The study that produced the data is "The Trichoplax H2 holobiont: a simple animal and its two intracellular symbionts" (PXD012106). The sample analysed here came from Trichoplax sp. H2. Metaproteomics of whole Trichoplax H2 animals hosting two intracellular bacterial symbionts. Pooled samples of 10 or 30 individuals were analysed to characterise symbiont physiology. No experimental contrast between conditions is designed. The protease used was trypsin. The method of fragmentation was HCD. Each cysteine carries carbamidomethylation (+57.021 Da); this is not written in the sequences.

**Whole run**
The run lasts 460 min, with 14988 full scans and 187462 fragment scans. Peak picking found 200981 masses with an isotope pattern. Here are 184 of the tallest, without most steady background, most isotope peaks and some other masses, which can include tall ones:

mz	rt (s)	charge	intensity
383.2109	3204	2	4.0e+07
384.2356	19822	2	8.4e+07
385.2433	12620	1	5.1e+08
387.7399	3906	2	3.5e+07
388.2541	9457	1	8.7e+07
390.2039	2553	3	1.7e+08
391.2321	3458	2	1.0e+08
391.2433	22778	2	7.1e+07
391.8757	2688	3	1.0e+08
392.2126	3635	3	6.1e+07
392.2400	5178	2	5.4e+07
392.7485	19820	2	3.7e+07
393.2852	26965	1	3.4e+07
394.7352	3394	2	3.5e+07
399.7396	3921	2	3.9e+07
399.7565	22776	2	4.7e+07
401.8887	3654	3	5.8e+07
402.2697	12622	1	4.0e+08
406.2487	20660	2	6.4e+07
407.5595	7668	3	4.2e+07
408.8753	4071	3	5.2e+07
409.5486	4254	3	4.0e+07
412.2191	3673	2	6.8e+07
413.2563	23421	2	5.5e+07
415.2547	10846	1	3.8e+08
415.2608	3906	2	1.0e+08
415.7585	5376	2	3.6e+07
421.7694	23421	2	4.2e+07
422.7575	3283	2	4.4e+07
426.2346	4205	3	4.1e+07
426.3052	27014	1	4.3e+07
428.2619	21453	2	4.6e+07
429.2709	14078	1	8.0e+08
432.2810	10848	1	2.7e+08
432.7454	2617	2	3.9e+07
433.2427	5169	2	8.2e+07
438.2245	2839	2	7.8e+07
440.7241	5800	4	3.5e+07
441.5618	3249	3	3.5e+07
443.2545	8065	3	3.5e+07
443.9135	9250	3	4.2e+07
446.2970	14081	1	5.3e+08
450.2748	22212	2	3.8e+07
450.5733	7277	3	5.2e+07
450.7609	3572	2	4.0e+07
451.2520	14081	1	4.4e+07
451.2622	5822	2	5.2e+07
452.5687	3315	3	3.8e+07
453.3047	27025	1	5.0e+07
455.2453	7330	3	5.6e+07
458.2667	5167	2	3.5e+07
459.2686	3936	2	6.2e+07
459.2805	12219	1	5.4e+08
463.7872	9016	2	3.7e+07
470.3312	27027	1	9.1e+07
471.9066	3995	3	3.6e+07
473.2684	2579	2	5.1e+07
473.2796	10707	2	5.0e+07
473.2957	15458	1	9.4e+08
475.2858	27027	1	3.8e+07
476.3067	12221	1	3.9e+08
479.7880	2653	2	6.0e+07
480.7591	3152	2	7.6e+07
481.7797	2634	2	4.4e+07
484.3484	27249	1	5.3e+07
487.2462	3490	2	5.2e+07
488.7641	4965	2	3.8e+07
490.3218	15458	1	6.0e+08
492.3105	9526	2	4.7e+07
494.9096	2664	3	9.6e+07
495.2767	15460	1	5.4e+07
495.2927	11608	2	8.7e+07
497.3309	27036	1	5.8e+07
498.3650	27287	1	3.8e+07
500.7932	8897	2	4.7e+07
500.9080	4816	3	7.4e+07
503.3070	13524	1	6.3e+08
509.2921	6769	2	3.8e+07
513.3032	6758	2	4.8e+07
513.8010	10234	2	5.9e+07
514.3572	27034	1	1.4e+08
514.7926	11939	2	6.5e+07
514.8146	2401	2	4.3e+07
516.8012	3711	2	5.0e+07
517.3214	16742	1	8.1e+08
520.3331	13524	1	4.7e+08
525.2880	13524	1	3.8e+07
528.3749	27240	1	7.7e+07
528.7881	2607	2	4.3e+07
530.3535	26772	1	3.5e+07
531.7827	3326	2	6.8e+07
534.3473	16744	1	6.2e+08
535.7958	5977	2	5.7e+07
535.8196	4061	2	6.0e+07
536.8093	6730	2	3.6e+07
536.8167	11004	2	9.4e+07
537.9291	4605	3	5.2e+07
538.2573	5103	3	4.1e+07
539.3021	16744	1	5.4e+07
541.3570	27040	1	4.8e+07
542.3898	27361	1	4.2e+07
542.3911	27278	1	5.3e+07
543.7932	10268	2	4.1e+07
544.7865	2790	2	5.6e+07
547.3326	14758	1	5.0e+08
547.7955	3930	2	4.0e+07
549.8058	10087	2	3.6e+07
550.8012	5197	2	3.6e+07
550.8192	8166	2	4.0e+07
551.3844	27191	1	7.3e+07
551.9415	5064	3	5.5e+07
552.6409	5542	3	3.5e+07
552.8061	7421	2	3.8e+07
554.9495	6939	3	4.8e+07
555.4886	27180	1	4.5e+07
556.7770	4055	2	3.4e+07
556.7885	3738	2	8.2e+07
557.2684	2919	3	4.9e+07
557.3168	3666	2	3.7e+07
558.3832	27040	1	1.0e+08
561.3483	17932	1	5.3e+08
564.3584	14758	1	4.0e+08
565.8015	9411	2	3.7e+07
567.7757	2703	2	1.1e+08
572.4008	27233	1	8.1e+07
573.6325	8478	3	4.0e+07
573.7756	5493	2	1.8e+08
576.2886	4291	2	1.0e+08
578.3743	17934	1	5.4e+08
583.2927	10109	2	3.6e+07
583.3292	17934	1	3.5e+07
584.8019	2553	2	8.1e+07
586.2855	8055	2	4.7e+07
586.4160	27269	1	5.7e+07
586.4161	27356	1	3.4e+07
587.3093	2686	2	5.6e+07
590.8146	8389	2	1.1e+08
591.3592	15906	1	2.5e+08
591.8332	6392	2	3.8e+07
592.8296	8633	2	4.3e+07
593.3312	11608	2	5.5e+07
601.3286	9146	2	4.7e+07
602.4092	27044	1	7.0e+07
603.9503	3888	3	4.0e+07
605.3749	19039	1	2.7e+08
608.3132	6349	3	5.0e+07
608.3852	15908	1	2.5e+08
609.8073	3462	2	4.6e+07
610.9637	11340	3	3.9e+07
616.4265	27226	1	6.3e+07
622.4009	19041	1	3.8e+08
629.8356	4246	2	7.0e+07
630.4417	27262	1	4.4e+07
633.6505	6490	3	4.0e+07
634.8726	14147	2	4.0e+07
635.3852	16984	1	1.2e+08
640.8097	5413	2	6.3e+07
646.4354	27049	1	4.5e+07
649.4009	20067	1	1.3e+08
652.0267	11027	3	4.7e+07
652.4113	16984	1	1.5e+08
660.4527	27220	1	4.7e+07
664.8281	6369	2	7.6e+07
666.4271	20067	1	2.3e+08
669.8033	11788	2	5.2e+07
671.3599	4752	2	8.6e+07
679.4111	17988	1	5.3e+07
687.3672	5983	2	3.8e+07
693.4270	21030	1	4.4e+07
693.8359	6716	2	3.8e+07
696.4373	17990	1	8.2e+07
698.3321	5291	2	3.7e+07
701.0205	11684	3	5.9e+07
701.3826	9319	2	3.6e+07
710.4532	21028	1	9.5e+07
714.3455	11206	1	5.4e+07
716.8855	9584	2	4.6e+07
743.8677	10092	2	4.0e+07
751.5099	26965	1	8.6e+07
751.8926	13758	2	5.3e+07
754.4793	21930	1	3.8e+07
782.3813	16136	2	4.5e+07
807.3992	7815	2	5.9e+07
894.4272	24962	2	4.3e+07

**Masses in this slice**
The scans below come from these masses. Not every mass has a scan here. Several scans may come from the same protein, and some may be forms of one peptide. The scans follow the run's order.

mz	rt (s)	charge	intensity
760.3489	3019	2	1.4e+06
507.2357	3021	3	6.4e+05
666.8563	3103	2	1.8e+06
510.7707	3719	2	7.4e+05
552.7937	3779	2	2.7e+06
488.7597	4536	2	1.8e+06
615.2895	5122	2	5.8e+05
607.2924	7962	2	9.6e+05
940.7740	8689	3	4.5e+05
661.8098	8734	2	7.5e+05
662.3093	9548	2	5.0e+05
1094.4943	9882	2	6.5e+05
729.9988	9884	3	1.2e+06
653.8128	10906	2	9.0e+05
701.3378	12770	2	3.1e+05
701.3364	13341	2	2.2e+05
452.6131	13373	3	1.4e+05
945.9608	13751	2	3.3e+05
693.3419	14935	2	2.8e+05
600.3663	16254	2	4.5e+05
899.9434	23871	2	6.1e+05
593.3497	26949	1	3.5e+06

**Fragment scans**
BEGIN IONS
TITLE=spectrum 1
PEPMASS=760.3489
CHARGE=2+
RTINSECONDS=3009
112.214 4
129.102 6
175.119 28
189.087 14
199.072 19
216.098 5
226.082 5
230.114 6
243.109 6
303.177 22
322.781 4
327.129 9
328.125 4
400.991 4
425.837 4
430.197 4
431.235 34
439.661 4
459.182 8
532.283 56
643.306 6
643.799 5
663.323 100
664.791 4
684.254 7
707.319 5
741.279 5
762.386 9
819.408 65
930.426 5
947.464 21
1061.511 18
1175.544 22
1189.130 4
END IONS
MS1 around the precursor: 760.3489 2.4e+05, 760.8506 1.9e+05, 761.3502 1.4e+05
Potential peptides:
* DTQNNQGVMTQQR: 0.99
Source protein: Aminopeptidase (TRIADDRAFT_63982, B3S0G5, Trichoplax adhaerens)
Peak labels: {"y5": 663.32, "y7": 819.41, "y4": 532.28, "y3": 431.24, "y1": 175.12, "y2": 303.18, "y10": 1175.54, "y8": 947.46, "b2-H2O": 199.07, "y9": 1061.51, "a2": 189.09, "y6": 762.39, "b3-H2O": 327.13, "b4": 459.18, "b6-NH3": 684.25, "internal-QN": 243.11, "y11-H2O^2+": 643.31, "internal-TQ": 230.11, "b7-NH3": 741.28, "y11-NH3^2+": 643.80}

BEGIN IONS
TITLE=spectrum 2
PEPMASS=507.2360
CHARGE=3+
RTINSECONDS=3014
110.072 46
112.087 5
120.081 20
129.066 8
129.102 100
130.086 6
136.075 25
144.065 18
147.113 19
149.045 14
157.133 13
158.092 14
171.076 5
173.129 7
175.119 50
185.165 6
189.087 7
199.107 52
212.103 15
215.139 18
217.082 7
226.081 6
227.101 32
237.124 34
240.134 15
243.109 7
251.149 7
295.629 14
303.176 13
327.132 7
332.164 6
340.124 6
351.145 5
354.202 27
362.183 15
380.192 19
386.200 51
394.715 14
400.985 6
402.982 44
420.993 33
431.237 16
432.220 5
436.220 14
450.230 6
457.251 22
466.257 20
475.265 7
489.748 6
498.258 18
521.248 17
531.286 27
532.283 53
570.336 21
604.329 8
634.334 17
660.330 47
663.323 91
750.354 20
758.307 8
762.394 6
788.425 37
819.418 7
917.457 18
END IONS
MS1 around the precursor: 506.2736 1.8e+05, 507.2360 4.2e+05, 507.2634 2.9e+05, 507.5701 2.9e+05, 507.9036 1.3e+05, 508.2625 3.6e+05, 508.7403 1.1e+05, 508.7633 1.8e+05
Same neutral mass as scan 1, at another charge and at about the same time. Recurring here: that scan's y1, y2, y3, y4, y5, y6 and y7.
Potential peptides:
* DTQNNQGVMTQQR: 0.99
Source protein: Aminopeptidase (TRIADDRAFT_63982, B3S0G5, Trichoplax adhaerens)
Peak labels: {"y5": 663.32, "y4": 532.28, "y1": 175.12, "y3": 431.24, "y1-NH3": 158.09, "y2": 303.18, "b7": 758.31, "b2": 217.08, "a2": 189.09, "y7": 819.42, "b3-H2O": 327.13, "y6": 762.39, "y5^2+": 332.16, "Imm-R-NH3": 112.09}

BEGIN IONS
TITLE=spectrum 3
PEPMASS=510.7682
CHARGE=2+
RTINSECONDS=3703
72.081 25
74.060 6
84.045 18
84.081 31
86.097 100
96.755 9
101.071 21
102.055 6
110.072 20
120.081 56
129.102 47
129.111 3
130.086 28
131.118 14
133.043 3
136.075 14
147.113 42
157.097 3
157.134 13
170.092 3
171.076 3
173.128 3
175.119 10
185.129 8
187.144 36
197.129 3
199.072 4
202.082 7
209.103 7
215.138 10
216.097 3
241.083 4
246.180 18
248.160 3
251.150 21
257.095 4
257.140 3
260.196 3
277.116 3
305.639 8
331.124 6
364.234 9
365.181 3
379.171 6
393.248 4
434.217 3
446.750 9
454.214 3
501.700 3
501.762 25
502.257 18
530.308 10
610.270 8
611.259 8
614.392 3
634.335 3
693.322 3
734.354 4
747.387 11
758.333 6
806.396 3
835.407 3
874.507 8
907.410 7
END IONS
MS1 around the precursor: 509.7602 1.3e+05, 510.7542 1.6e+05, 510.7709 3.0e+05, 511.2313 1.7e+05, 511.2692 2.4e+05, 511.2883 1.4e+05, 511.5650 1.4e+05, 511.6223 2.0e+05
Potential peptides:
* QSFQHFVK: 0.99
Source protein: Aminopeptidase (TRIADDRAFT_63982, B3S0G5, Trichoplax adhaerens)
Peak labels: {"Imm-F": 120.08, "y1-H2O": 129.10, "y1": 147.11, "Imm-K-NH3": 84.08, "y1-NH3": 130.09, "precursor-H2O^2+": 501.76, "Imm-V": 72.08, "a1": 101.07, "Imm-H": 110.07, "Imm-Q-NH3": 84.05, "y2": 246.18, "precursor-NH3^2+": 502.26, "y4": 530.31, "b5-H2O": 610.27, "b5-H2O^2+": 305.64, "b5-NH3": 611.26, "b6-H2O^2+": 379.17, "b2-NH3": 199.07, "y3": 393.25, "b2": 216.10}

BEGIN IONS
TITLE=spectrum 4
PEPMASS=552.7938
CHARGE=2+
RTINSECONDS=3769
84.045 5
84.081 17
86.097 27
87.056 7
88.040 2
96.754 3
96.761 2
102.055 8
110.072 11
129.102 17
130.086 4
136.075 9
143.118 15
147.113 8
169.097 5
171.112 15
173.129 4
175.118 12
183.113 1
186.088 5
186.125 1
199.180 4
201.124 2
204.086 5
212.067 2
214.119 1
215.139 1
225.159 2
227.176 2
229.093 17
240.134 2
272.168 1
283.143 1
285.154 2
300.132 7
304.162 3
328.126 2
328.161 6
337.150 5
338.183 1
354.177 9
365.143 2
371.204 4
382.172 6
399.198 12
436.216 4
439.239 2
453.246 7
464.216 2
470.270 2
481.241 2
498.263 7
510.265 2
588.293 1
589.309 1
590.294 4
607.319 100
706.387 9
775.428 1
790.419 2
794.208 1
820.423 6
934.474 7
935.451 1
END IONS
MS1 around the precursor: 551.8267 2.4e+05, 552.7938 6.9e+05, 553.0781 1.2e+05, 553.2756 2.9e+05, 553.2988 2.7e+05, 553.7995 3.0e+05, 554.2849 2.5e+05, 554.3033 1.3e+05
Potential peptides:
* VANNVPATYR: 0.99
Source protein: Aminopeptidase (TRIADDRAFT_63982, B3S0G5, Trichoplax adhaerens)
Peak labels: {"y5": 607.32, "internal-NN": 229.09, "a2": 143.12, "b2": 171.11, "b4": 399.20, "y1": 175.12, "y6": 706.39, "Imm-Y": 136.08, "b5": 498.26, "y8": 934.47, "internal-ANN": 300.13, "Imm-N": 87.06, "b4-NH3": 382.17, "y7": 820.42, "internal-NNV": 328.16, "internal-PA": 169.10, "internal-AN": 186.09, "y5-NH3": 590.29, "a4": 371.20, "y5^2+": 304.16, "a5": 470.27, "b3": 285.15, "b5-NH3": 481.24, "y4": 510.27, "y2": 338.18, "internal-NV": 214.12, "y5-H2O": 589.31, "internal-NV-CO": 186.13}

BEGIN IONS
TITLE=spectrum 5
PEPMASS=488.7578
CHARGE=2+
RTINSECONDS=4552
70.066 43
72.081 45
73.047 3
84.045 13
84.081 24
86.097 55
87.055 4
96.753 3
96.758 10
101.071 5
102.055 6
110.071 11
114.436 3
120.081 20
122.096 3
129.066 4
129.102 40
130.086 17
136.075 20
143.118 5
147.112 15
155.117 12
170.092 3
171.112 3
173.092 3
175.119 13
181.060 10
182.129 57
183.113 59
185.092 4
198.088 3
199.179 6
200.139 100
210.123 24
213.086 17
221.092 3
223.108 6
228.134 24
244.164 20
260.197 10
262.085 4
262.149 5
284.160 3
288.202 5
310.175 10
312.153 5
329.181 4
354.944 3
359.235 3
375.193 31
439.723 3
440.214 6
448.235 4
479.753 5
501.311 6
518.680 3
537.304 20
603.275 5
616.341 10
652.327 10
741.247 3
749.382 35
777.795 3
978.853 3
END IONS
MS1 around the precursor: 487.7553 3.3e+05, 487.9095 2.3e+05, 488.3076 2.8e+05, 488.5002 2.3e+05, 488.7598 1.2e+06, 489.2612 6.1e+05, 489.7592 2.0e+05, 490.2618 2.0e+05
Potential peptides:
* QVPDVQYK: 0.99
Source protein: Aminopeptidase (TRIADDRAFT_63982, B3S0G5, Trichoplax adhaerens)
Peak labels: {"a2": 200.14, "Imm-V": 72.08, "Imm-P": 70.07, "y1-H2O": 129.10, "y6": 749.38, "y6^2+": 375.19, "Imm-K-NH3": 84.08, "b2": 228.13, "b2-H2O": 210.12, "Imm-Y": 136.08, "y4": 537.30, "y1-NH3": 130.09, "internal-PD": 213.09, "y1": 147.11, "Imm-Q-NH3": 84.05, "y2": 310.18, "y5": 652.33, "b4": 440.21, "a1": 101.07, "precursor-H2O^2+": 479.75, "internal-PDVQY": 603.28, "internal-VPD": 312.15, "internal-PD-CO": 185.09}

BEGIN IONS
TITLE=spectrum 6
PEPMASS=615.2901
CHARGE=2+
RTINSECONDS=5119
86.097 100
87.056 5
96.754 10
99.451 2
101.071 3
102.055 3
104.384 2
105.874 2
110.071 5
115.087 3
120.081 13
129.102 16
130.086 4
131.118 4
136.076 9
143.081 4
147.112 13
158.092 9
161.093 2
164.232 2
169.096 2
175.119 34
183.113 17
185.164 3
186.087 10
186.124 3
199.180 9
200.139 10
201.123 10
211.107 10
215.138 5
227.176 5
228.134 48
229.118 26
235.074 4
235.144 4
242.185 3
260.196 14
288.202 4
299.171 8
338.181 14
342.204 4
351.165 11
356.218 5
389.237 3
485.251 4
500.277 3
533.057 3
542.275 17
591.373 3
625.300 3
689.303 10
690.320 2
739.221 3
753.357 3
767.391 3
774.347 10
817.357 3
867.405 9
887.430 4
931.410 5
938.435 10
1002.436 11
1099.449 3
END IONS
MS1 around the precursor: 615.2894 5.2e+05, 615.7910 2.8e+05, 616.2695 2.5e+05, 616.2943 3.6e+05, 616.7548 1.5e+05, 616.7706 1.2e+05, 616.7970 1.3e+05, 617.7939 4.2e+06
Potential peptides:
* LNANQM(ox)GFYR: 0.99
Source protein: Aminopeptidase (TRIADDRAFT_63982, B3S0G5, Trichoplax adhaerens)
Peak labels: {"Imm-L/I": 86.10, "b2": 228.13, "y1": 175.12, "y4": 542.28, "y2": 338.18, "Imm-F": 120.08, "y8": 1002.44, "internal-NA": 186.09, "a2": 200.14, "b2-NH3": 211.11, "y5": 689.30, "y7-CH4SO": 867.41, "Imm-Y": 136.08, "y1-NH3": 158.09, "b3": 299.17, "Imm-N": 87.06, "y7": 931.41, "y3": 485.25, "y6": 817.36, "y9-NH3": 1099.45, "Imm-Q": 101.07}

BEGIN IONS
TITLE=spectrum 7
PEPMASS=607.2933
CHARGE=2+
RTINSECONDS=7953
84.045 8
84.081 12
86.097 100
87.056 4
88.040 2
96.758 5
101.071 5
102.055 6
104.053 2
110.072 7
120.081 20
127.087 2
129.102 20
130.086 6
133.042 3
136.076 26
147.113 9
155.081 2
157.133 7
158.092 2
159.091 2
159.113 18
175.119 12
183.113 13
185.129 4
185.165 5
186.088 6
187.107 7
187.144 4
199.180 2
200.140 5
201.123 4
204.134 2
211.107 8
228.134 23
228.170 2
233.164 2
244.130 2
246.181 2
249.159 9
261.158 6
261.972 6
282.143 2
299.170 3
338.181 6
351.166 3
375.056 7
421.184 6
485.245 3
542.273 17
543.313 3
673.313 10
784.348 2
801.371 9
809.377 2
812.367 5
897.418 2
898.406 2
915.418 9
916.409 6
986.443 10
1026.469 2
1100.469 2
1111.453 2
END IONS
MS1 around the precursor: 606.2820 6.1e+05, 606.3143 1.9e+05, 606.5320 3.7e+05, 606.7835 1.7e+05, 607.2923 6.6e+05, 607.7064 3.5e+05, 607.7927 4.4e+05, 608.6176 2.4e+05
Against scan 6, this peptide measures about 15.99 Da lighter. The peaks in common include that scan's b2, b3, y1, y2, y3 and y4. Moved by the same mass: that scan's y5 to 673.31, y6 to 801.37, y7 to 915.42, y8 to 986.44.
Potential peptides:
* LNANQMGFYR: 0.99
Source protein: Aminopeptidase (TRIADDRAFT_63982, B3S0G5, Trichoplax adhaerens)
Peak labels: {"Imm-L/I": 86.10, "Imm-Y": 136.08, "b2": 228.13, "Imm-F": 120.08, "y4": 542.27, "y1": 175.12, "y5": 673.31, "y8": 986.44, "y7": 915.42, "y6": 801.37, "Imm-Q-NH3": 84.05, "b2-NH3": 211.11, "internal-NA": 186.09, "y2": 338.18, "Imm-Q": 101.07, "a2": 200.14, "Imm-N": 87.06, "y3": 485.25, "b3": 299.17, "y6-NH3": 784.35, "Imm-M": 104.05, "y1-NH3": 158.09, "b3-NH3": 282.14}

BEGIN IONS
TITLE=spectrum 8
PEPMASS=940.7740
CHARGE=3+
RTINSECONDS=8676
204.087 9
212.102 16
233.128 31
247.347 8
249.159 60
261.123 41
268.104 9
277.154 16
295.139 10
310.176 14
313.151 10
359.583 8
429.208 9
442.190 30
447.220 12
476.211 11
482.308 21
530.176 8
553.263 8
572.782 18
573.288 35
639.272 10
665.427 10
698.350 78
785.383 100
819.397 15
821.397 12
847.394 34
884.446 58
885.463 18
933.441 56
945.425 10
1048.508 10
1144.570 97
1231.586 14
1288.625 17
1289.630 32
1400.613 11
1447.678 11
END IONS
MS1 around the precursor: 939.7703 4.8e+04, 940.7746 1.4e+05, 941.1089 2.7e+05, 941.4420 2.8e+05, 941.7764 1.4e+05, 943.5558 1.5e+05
Potential peptides:
* YLNNKDANPSQEGTGSPYVSPYQYK: 0.90
Source protein: Aminopeptidase (TRIADDRAFT_63982, B3S0G5, Trichoplax adhaerens)
Peak labels: {"y6": 785.38, "y9": 1144.57, "y5": 698.35, "a2": 249.16, "y7": 884.45, "b8": 933.44, "internal-PY": 261.12, "internal-PY-CO": 233.13, "internal-PSQE": 442.19, "y9^2+": 572.78, "y11": 1288.63, "b2": 277.15, "internal-NP": 212.10, "b7": 819.40, "y10": 1231.59, "y2": 310.18, "internal-SPYV": 447.22, "internal-SPYQ": 476.21, "internal-PSQ": 313.15, "internal-PSQ-H2O": 295.14, "internal-NKDA": 429.21}

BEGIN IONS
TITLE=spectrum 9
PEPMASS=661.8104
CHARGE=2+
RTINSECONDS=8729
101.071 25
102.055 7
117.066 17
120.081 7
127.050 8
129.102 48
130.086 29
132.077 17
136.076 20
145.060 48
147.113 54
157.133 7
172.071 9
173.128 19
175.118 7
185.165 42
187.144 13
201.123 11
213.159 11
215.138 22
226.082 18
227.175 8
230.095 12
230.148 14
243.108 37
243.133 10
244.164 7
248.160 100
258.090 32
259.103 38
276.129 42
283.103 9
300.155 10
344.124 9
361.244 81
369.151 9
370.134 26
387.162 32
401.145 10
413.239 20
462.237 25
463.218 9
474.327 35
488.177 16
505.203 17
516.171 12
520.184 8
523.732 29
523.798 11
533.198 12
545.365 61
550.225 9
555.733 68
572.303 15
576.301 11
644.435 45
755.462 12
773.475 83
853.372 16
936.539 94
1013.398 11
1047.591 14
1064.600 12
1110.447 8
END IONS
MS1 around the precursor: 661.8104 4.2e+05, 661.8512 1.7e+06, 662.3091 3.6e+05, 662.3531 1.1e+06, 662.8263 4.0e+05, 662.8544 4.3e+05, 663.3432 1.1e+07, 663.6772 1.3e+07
Potential peptides:
* VLPCFDEPAM(ox)K: 0.99
Source protein: Aminopeptidase (TRIADDRAFT_63982, B3S0G5, Trichoplax adhaerens)
Peak labels: {"y9^2+": 555.73, "y1": 147.11, "y1-H2O": 129.10, "a2": 185.17, "y9-CH4SO^2+": 523.73, "y1-NH3": 130.09, "y4": 462.24, "y7": 853.37, "y2-CH4SO": 230.15, "b2": 213.16, "y8": 1013.40, "y9": 1110.45, "Imm-F": 120.08, "Imm-E": 102.06}
Likely also present: SGNQYEVAIITK [z=2] - b2 145.06, y2 248.16, b3 259.10, y3 361.24, b4 387.16, y4 474.33, y5 545.37, b5 550.23, y6 644.44, y7 773.48, y8 936.54, y9 1064.60

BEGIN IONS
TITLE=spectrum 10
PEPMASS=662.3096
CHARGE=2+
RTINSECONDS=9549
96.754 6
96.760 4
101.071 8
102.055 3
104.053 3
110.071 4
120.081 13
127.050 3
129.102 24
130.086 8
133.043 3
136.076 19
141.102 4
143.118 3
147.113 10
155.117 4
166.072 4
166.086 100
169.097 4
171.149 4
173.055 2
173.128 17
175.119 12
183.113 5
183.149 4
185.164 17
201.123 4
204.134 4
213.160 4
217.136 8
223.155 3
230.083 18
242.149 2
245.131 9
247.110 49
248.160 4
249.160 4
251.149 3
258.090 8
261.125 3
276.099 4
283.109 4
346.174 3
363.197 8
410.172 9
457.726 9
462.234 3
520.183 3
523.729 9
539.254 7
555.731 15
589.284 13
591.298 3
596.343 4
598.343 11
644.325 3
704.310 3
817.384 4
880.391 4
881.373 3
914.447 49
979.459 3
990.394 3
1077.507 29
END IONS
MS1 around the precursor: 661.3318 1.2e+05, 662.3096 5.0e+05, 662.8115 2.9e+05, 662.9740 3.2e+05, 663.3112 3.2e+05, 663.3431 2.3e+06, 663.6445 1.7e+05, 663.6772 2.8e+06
Potential peptides:
* VM(ox)YPIDNWNR: 0.99
Source protein: Aminopeptidase (TRIADDRAFT_63982, B3S0G5, Trichoplax adhaerens)
Peak labels: {"b2": 247.11, "y7": 914.45, "y8": 1077.51, "Imm-Y": 136.08, "y4": 589.28, "y1": 175.12, "b3": 410.17, "y7^2+": 457.73, "y8^2+": 539.25, "b2-CH4SO": 183.11, "y6": 817.38, "b3-CH4SO": 346.17, "y5": 704.31, "Imm-M": 104.05}

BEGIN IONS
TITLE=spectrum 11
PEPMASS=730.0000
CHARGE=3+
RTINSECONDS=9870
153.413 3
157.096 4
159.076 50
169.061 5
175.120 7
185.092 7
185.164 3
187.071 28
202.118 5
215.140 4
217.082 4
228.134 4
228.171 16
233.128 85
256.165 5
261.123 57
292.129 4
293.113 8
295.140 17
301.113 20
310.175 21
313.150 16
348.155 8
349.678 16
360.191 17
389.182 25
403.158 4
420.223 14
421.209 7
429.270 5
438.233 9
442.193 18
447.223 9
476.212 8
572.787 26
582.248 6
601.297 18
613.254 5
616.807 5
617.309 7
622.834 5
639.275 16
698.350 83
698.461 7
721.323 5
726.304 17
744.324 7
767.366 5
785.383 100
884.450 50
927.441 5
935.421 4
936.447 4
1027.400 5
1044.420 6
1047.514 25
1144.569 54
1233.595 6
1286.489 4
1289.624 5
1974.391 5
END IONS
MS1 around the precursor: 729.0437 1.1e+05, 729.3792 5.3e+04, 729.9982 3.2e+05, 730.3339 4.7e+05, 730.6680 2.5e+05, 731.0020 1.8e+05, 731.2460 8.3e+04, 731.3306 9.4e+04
Against scan 8, the neutral mass is about 632.32 Da lighter. The peaks in common include scan 8's y2, y5, y6, y7, y9 and y9^2+. Shifted by that mass: scan 8's b7 to 187.07 (b2 here), b8 to 301.11 (b3 here).
Potential peptides:
* DANPSQEGTGSPYVSPYQYK: 0.99
Source protein: Aminopeptidase (TRIADDRAFT_63982, B3S0G5, Trichoplax adhaerens)
Peak labels: {"y6": 785.38, "internal-PY-CO": 233.13, "y5": 698.35, "internal-PY": 261.12, "y9": 1144.57, "y7": 884.45, "a2": 159.08, "b2": 187.07, "y9^2+": 572.79, "y8": 1047.51, "internal-PYQ": 389.18, "y2": 310.18, "b3": 301.11, "y4": 601.30, "internal-PSQE": 442.19, "internal-PSQ-H2O": 295.14, "internal-PYV": 360.19, "internal-PSQ": 313.15, "y5^2+": 349.68, "y3-H2O": 420.22, "internal-SPYV": 447.22, "y3": 438.23, "internal-SPYQ": 476.21, "internal-SPY": 348.16, "internal-PS": 185.09, "y3-NH3": 421.21, "b11": 1044.42, "b6": 613.25, "b11-NH3": 1027.40, "b2-H2O": 169.06, "y6-H2O": 767.37, "internal-YQ": 292.13, "internal-PS-CO": 157.10}

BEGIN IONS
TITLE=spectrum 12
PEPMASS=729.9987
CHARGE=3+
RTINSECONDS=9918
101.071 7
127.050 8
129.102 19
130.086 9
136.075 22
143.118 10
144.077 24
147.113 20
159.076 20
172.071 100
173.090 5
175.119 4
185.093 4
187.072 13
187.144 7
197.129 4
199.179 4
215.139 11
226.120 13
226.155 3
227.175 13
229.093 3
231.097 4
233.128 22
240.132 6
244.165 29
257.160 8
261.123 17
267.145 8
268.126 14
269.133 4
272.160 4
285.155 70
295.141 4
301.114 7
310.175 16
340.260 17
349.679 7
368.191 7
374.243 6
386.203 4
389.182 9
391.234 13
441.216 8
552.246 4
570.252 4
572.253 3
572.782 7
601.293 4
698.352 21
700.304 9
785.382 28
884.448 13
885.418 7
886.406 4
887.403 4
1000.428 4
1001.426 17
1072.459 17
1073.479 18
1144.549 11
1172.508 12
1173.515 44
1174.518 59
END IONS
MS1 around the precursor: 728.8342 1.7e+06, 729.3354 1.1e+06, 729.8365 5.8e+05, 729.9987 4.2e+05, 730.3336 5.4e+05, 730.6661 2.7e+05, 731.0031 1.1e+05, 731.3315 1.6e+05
Same precursor as scan 11. The peaks in common include that scan's y2, y4, y5, y5^2+, y6, y7, y9 and y9^2+.
Potential peptides:
* DANPSQEGTGSPYVSPYQYK: 0.90
Source protein: Aminopeptidase (TRIADDRAFT_63982, B3S0G5, Trichoplax adhaerens)
Peak labels: {"y6": 785.38, "Imm-Y": 136.08, "y5": 698.35, "y1": 147.11, "a2": 159.08, "y1-H2O": 129.10, "y2": 310.18, "y7": 884.45, "b2": 187.07, "y9": 1144.55, "internal-PYQ": 389.18, "y1-NH3": 130.09, "b3": 301.11, "y5^2+": 349.68, "y9^2+": 572.78, "Imm-Q": 101.07, "y16-NH3^2+": 887.40, "y4": 601.29, "internal-PYQY": 552.25}
Likely also present: NGITADSVEEMYK [z=2] - b2 172.07, b3 285.16, b4 386.20, y3 441.22, y8 1000.43, y10 1172.51

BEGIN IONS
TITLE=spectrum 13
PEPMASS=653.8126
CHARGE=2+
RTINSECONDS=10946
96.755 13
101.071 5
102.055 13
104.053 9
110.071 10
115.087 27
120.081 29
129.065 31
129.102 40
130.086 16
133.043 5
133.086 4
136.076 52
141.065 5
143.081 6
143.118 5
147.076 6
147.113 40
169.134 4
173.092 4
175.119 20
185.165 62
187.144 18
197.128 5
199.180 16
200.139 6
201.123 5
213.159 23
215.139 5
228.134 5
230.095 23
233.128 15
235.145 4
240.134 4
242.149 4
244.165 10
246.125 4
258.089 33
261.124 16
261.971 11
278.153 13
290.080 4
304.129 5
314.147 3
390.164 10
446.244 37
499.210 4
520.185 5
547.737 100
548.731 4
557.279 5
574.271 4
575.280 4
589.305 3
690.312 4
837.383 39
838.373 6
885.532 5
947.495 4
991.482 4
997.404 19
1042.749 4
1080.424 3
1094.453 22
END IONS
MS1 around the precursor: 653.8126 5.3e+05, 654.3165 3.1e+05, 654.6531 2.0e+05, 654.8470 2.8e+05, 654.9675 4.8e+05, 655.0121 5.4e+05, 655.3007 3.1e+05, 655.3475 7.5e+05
Against scan 9, this peptide measures about 16.00 Da lighter. Shared peaks include that scan's b2 and y1. Shifted by that mass, divided by the ion's charge: scan 9's y4 to 446.24, y7 to 837.38, y8 to 997.40, y9 to 1094.45, y9^2+ to 547.74.
Potential peptides:
* VLPCFDEPAMK: 0.99
Source protein: Aminopeptidase (TRIADDRAFT_63982, B3S0G5, Trichoplax adhaerens)
Peak labels: {"y9^2+": 547.74, "a2": 185.17, "y1": 147.11, "y1-H2O": 129.10, "y7": 837.38, "y4": 446.24, "internal-PC": 258.09, "Imm-F": 120.08, "internal-PC-CO": 230.10, "b2": 213.16, "y9": 1094.45, "y8": 997.40, "y1-NH3": 130.09, "y2-NH3": 261.12, "Imm-E": 102.06, "y2": 278.15, "Imm-M": 104.05, "internal-PCFD": 520.19, "Imm-C(cam)": 133.04, "y5-H2O": 557.28, "y8^2+": 499.21, "y6": 690.31, "y5": 575.28}

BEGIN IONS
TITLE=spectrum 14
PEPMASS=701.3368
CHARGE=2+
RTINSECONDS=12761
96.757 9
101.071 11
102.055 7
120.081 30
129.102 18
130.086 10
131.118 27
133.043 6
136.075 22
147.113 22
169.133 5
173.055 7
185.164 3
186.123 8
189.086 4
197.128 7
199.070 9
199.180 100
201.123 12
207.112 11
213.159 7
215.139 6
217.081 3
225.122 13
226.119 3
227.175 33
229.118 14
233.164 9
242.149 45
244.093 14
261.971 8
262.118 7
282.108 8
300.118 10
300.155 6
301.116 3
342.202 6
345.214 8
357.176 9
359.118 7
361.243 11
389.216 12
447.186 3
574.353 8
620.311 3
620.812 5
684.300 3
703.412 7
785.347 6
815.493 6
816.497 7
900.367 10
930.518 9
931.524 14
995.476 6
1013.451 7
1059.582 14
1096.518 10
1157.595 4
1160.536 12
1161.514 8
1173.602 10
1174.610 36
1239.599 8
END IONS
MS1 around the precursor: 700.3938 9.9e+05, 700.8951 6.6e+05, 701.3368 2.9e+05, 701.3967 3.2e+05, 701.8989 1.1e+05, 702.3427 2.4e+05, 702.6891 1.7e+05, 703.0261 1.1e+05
Potential peptides:
* LQFLDTGGFM(ox)EK: 0.99
Source protein: Aminopeptidase (TRIADDRAFT_63982, B3S0G5, Trichoplax adhaerens)
Peak labels: {"b2": 242.15, "Imm-F": 120.08, "y1": 147.11, "y1-H2O": 129.10, "b2-NH3": 225.12, "y10": 1160.54, "b3": 389.22, "Imm-Q": 101.07, "y8": 900.37, "y1-NH3": 130.09, "y9": 1013.45, "internal-GGF": 262.12, "Imm-E": 102.06, "y7": 785.35, "y6": 684.30}
Likely also present: LLDGADLQNVTIK [z=2] - b2 227.18, b3 342.20, y3 361.24, y5 574.35, y7 815.49, y8 930.52, y11 1173.60

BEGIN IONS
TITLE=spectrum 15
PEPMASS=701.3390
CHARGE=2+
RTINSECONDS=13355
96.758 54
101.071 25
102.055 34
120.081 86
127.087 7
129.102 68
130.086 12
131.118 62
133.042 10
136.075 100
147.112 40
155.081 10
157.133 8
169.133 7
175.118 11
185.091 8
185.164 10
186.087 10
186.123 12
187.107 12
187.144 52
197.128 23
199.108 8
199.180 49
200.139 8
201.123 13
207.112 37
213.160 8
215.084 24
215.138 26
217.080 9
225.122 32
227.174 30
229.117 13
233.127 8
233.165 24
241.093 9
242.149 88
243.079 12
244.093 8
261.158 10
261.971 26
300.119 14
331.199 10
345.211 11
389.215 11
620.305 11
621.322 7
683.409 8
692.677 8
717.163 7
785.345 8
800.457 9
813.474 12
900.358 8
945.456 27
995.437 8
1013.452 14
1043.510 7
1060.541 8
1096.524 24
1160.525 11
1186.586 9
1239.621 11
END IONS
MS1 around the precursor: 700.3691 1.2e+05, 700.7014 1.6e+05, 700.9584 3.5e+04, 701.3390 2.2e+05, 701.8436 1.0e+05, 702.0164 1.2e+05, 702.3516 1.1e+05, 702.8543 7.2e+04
Same precursor as scan 14, but 10 min later. Recurring here: scan 14's b2, b3, y1, y7, y9 and y10.
Potential peptides:
* LQFLDTGGFM(ox)EK: 0.90
Source protein: Aminopeptidase (TRIADDRAFT_63982, B3S0G5, Trichoplax adhaerens)
Peak labels: {"b2": 242.15, "Imm-F": 120.08, "y1-H2O": 129.10, "y1": 147.11, "Imm-E": 102.06, "b2-NH3": 225.12, "Imm-Q": 101.07, "y10-CH4SO": 1096.52, "y9": 1013.45, "y1-NH3": 130.09, "y10": 1160.53, "y6-CH4SO": 620.31, "b3": 389.22, "y9-H2O": 995.44, "y7": 785.35}

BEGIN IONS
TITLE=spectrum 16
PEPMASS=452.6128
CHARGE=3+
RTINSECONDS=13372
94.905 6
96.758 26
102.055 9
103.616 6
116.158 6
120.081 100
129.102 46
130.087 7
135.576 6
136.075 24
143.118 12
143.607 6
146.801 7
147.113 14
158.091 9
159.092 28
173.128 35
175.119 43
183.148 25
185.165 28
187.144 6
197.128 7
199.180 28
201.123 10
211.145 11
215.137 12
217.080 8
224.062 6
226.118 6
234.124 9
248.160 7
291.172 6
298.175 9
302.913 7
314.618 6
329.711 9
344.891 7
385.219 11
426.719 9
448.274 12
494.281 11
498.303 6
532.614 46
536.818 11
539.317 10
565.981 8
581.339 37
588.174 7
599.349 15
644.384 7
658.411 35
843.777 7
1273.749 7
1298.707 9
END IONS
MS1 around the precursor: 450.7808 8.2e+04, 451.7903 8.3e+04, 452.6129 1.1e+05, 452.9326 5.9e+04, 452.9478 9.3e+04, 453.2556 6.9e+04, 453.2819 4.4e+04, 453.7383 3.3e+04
Potential peptides:
* RLDITVPLSLTK: 0.99
Source protein: Aminopeptidase (TRIADDRAFT_63982, B3S0G5, Trichoplax adhaerens)
Peak labels: {"y1-H2O": 129.10, "b5-H2O": 581.34, "y6": 658.41, "b5": 599.35, "y1": 147.11, "y4": 448.27, "b3": 385.22, "y6^2+": 329.71, "y1-NH3": 130.09, "y2": 248.16, "b5-H2O^2+": 291.17, "b4": 498.30}

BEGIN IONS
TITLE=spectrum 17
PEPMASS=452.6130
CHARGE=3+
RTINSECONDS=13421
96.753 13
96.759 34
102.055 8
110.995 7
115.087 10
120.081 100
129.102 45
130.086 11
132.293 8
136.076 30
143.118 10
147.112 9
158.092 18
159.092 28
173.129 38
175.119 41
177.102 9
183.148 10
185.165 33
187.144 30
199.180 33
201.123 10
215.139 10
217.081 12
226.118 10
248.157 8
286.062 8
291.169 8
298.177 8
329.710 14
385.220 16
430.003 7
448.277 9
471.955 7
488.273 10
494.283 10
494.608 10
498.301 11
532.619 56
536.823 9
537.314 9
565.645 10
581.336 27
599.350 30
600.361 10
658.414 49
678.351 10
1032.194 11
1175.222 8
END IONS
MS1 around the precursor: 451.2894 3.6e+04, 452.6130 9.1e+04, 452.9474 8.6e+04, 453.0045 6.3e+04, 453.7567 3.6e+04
The same precursor as scan 16. Recurring here: scan 16's b3, b4, b5, y1, y2, y4, y6 and y6^2+.
Potential peptides:
* RLDITVPLSLTK: 0.99
Source protein: Aminopeptidase (TRIADDRAFT_63982, B3S0G5, Trichoplax adhaerens)
Peak labels: {"y6": 658.41, "y1-H2O": 129.10, "b5": 599.35, "b5-H2O": 581.34, "b3": 385.22, "y6^2+": 329.71, "y1-NH3": 130.09, "b4": 498.30, "y11^2+": 600.36, "y1": 147.11, "y4": 448.28, "b5-H2O^2+": 291.17, "y2": 248.16, "internal-TVP": 298.18}

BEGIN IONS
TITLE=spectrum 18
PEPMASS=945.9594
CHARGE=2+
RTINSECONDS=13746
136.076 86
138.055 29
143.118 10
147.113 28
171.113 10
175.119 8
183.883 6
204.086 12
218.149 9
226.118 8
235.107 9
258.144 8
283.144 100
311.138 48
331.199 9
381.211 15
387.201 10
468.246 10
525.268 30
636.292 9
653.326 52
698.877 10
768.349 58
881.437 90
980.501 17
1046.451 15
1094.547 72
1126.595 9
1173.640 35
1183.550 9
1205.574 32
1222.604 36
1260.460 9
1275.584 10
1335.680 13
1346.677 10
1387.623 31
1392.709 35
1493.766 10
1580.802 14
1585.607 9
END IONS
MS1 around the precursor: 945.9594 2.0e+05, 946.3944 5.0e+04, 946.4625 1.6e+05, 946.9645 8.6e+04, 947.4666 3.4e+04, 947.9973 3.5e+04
Potential peptides:
* YFSTGLQNVIDQGSYAK: 0.90
Source protein: Aminopeptidase (TRIADDRAFT_63982, B3S0G5, Trichoplax adhaerens)
Peak labels: {"a2": 283.14, "y8": 881.44, "Imm-Y": 136.08, "y10": 1094.55, "y7": 768.35, "y6": 653.33, "b2": 311.14, "y11": 1222.60, "y13": 1392.71, "y11-NH3": 1205.57, "y5": 525.27, "y1": 147.11, "y9": 980.50, "y3": 381.21, "y15": 1580.80, "y12": 1335.68, "y14": 1493.77, "internal-GL-CO": 143.12, "y4": 468.25, "internal-GL": 171.11, "internal-FS": 235.11, "y6-NH3": 636.29, "y2": 218.15}

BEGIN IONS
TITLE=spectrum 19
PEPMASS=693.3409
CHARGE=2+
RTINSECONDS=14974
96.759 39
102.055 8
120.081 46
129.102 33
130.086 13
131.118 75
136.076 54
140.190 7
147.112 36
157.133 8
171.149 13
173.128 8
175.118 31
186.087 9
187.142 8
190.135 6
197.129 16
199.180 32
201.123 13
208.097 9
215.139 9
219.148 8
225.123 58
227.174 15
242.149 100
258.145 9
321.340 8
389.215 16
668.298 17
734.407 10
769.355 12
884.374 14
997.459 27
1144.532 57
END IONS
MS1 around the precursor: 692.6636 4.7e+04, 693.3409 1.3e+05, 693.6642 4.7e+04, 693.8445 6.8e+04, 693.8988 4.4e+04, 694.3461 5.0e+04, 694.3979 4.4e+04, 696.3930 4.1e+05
Compared with scan 14, this peptide measures about 15.99 Da lighter. Recurring here: that scan's b2, b3 and y1. Moved by the same mass: scan 14's y6 to 668.30, y7 to 769.36, y8 to 884.37, y9 to 997.46, y10 to 1144.53.
Potential peptides:
* LQFLDTGGFMEK: 0.99
Source protein: Aminopeptidase (TRIADDRAFT_63982, B3S0G5, Trichoplax adhaerens)
Peak labels: {"b2": 242.15, "b2-NH3": 225.12, "y10": 1144.53, "Imm-F": 120.08, "y1": 147.11, "y1-H2O": 129.10, "y9": 997.46, "y6": 668.30, "b3": 389.22, "y8": 884.37, "y1-NH3": 130.09, "y7": 769.36, "y2-H2O": 258.15, "Imm-E": 102.06}

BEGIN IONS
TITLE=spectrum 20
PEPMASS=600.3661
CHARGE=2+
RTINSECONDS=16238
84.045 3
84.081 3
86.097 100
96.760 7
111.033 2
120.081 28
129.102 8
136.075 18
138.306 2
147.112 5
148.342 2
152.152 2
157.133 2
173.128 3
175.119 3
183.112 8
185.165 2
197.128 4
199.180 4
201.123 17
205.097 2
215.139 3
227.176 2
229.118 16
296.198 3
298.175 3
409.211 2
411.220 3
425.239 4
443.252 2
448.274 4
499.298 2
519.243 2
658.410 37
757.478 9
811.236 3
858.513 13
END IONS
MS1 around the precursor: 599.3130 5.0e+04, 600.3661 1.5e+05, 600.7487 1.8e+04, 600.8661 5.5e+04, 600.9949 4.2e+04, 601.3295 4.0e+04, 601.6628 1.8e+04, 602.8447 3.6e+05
Against scan 16, the neutral mass is about 156.10 Da lighter. The peaks in common include scan 16's y1, y4 and y6. Shifted by that mass: scan 16's b3 to 229.12 (b2 here), b5 to 443.25 (b4 here).
Potential peptides:
* LDITVPLSLTK: 0.99
Source protein: Aminopeptidase (TRIADDRAFT_63982, B3S0G5, Trichoplax adhaerens)
Peak labels: {"Imm-L/I": 86.10, "y6": 658.41, "a2": 201.12, "b2": 229.12, "y7": 757.48, "y1-H2O": 129.10, "y1": 147.11, "internal-VP": 197.13, "b4-H2O": 425.24, "y4": 448.27, "internal-TVP": 298.18, "Imm-K-NH3": 84.08, "internal-IT": 215.14, "b4": 443.25}

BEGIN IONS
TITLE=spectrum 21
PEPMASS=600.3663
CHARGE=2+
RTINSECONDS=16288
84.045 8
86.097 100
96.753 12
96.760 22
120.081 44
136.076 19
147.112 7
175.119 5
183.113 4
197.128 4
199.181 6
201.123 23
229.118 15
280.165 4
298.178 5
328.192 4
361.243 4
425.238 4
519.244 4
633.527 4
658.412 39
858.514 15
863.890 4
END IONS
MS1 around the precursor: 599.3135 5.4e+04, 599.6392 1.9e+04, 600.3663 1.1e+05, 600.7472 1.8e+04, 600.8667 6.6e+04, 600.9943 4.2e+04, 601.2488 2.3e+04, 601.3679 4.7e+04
Same precursor as scan 20. The peaks in common include that scan's b2, y1 and y6.
Potential peptides:
* LDITVPLSLTK: 0.99
Source protein: Aminopeptidase (TRIADDRAFT_63982, B3S0G5, Trichoplax adhaerens)
Peak labels: {"Imm-L/I": 86.10, "y6": 658.41, "a2": 201.12, "b2": 229.12, "y1": 147.11, "internal-VP": 197.13, "y3": 361.24, "b4-H2O": 425.24}

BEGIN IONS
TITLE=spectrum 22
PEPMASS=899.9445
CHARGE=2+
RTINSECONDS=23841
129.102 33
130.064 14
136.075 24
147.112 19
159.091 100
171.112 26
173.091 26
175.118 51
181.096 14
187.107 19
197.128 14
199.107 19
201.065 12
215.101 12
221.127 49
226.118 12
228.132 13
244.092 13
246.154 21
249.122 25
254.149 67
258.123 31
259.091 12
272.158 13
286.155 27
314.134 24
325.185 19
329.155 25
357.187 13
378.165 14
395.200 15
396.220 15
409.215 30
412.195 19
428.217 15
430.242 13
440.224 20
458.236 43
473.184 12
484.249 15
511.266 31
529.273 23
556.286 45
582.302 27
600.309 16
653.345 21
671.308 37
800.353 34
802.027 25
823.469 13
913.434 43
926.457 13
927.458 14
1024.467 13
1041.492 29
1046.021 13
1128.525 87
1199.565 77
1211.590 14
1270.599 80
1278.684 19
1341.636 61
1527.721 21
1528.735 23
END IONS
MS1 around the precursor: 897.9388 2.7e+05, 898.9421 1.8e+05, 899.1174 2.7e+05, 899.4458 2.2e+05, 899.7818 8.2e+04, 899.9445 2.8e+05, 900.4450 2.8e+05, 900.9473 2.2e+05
Potential peptides:
* ATVWAAASQLEDFYAR: 0.99
Source protein: Aminopeptidase (TRIADDRAFT_63982, B3S0G5, Trichoplax adhaerens)
Peak labels: {"Imm-W": 159.09, "y9": 1128.53, "y11": 1270.60, "y10": 1199.57, "b3-H2O": 254.15, "y12": 1341.64, "y1": 175.12, "y4": 556.29, "y7": 913.43, "b4": 458.24, "y5": 671.31, "y6": 800.35, "b5-H2O": 511.27, "internal-WA": 258.12, "y3": 409.22, "y8": 1041.49, "b6-H2O": 582.30, "internal-VW": 286.16, "b2": 173.09, "Imm-Y": 136.08, "b5": 529.27, "y13 M+1": 1528.74, "y13": 1527.72, "y2": 246.15, "b4-H2O": 440.22, "b6": 600.31, "a4": 430.24, "y8-NH3": 1024.47, "b3": 272.16, "internal-VWA": 357.19}

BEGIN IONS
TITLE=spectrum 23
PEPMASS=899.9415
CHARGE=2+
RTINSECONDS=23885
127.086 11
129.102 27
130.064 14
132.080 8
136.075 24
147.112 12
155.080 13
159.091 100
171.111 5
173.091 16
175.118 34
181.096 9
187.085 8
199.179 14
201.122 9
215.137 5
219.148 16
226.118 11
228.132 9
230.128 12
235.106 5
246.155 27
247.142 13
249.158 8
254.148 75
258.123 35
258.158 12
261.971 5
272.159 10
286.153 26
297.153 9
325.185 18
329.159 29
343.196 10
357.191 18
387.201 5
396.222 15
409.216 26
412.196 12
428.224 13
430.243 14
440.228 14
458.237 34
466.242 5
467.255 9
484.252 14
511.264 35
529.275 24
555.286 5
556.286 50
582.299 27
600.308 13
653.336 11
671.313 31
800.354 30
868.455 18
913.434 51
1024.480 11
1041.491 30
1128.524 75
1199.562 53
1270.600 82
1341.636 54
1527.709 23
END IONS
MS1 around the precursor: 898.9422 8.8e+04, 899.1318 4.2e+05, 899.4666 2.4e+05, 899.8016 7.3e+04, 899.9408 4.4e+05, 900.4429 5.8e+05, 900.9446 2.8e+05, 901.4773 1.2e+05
Same precursor as scan 22. The peaks in common include scan 22's y6, y7, y8, y9, y10, y11, y12 and y13.
Potential peptides:
* ATVWAAASQLEDFYAR: 0.99
Source protein: Aminopeptidase (TRIADDRAFT_63982, B3S0G5, Trichoplax adhaerens)
Peak labels: {"Imm-W": 159.09, "y11": 1270.60, "y9": 1128.52, "b3-H2O": 254.15, "y12": 1341.64, "y10": 1199.56, "y7": 913.43, "y4": 556.29, "internal-WA": 258.12, "b5-H2O": 511.26, "b4": 458.24, "y1": 175.12, "y5": 671.31, "y6": 800.35, "y8": 1041.49, "internal-WAA": 329.16, "b6-H2O": 582.30, "y2": 246.16, "internal-VW": 286.15, "y3": 409.22, "Imm-Y": 136.08, "b5": 529.28, "y13": 1527.71, "internal-VWA": 357.19, "b2": 173.09, "b4-H2O": 440.23, "a4": 430.24, "b6": 600.31, "b2-H2O": 155.08, "internal-VWAA": 428.22, "internal-VW-CO": 258.16, "internal-WA-CO": 230.13, "b7-H2O": 653.34, "b3": 272.16, "internal-TV": 201.12, "internal-TVW": 387.20, "internal-YA": 235.11}

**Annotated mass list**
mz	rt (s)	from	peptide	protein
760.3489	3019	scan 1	DTQNNQGVMTQQR	Aminopeptidase (B3S0G5)
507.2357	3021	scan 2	DTQNNQGVMTQQR	Aminopeptidase (B3S0G5)
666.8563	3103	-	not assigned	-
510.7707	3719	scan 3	QSFQHFVK	Aminopeptidase (B3S0G5)
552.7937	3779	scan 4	VANNVPATYR	Aminopeptidase (B3S0G5)
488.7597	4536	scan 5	QVPDVQYK	Aminopeptidase (B3S0G5)
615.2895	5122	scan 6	LNANQM(ox)GFYR	Aminopeptidase (B3S0G5)
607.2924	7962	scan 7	LNANQMGFYR	Aminopeptidase (B3S0G5)
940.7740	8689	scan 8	YLNNKDANPSQEGTGSPYVSPYQYK	Aminopeptidase (B3S0G5)
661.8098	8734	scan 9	VLPCFDEPAM(ox)K	Aminopeptidase (B3S0G5)
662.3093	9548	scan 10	VM(ox)YPIDNWNR	Aminopeptidase (B3S0G5)
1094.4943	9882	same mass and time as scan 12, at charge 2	DANPSQEGTGSPYVSPYQYK	Aminopeptidase (B3S0G5)
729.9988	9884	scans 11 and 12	DANPSQEGTGSPYVSPYQYK	Aminopeptidase (B3S0G5)
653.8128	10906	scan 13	VLPCFDEPAMK	Aminopeptidase (B3S0G5)
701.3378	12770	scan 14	LQFLDTGGFM(ox)EK	Aminopeptidase (B3S0G5)
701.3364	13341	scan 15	LQFLDTGGFM(ox)EK	Aminopeptidase (B3S0G5)
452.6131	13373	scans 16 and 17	RLDITVPLSLTK	Aminopeptidase (B3S0G5)
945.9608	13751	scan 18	YFSTGLQNVIDQGSYAK	Aminopeptidase (B3S0G5)
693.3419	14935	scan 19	LQFLDTGGFMEK	Aminopeptidase (B3S0G5)
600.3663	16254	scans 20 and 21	LDITVPLSLTK	Aminopeptidase (B3S0G5)
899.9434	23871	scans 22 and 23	ATVWAAASQLEDFYAR	Aminopeptidase (B3S0G5)
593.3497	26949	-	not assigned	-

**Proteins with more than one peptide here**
- Scans 1, 2, 3, 4, 5, 6, 7, 8, 9, 10, 11, 12, 13, 14, 15, 16, 17, 18, 19, 20, 21, 22 and 23: 14 peptides of Aminopeptidase (TRIADDRAFT_63982, B3S0G5, Trichoplax adhaerens). These scans cover residues 5-12, 167-183, 230-245, 247-257, 568-605, 644-663, 695-706, 735-742, 755-766 and 800-809 of its 976 residues.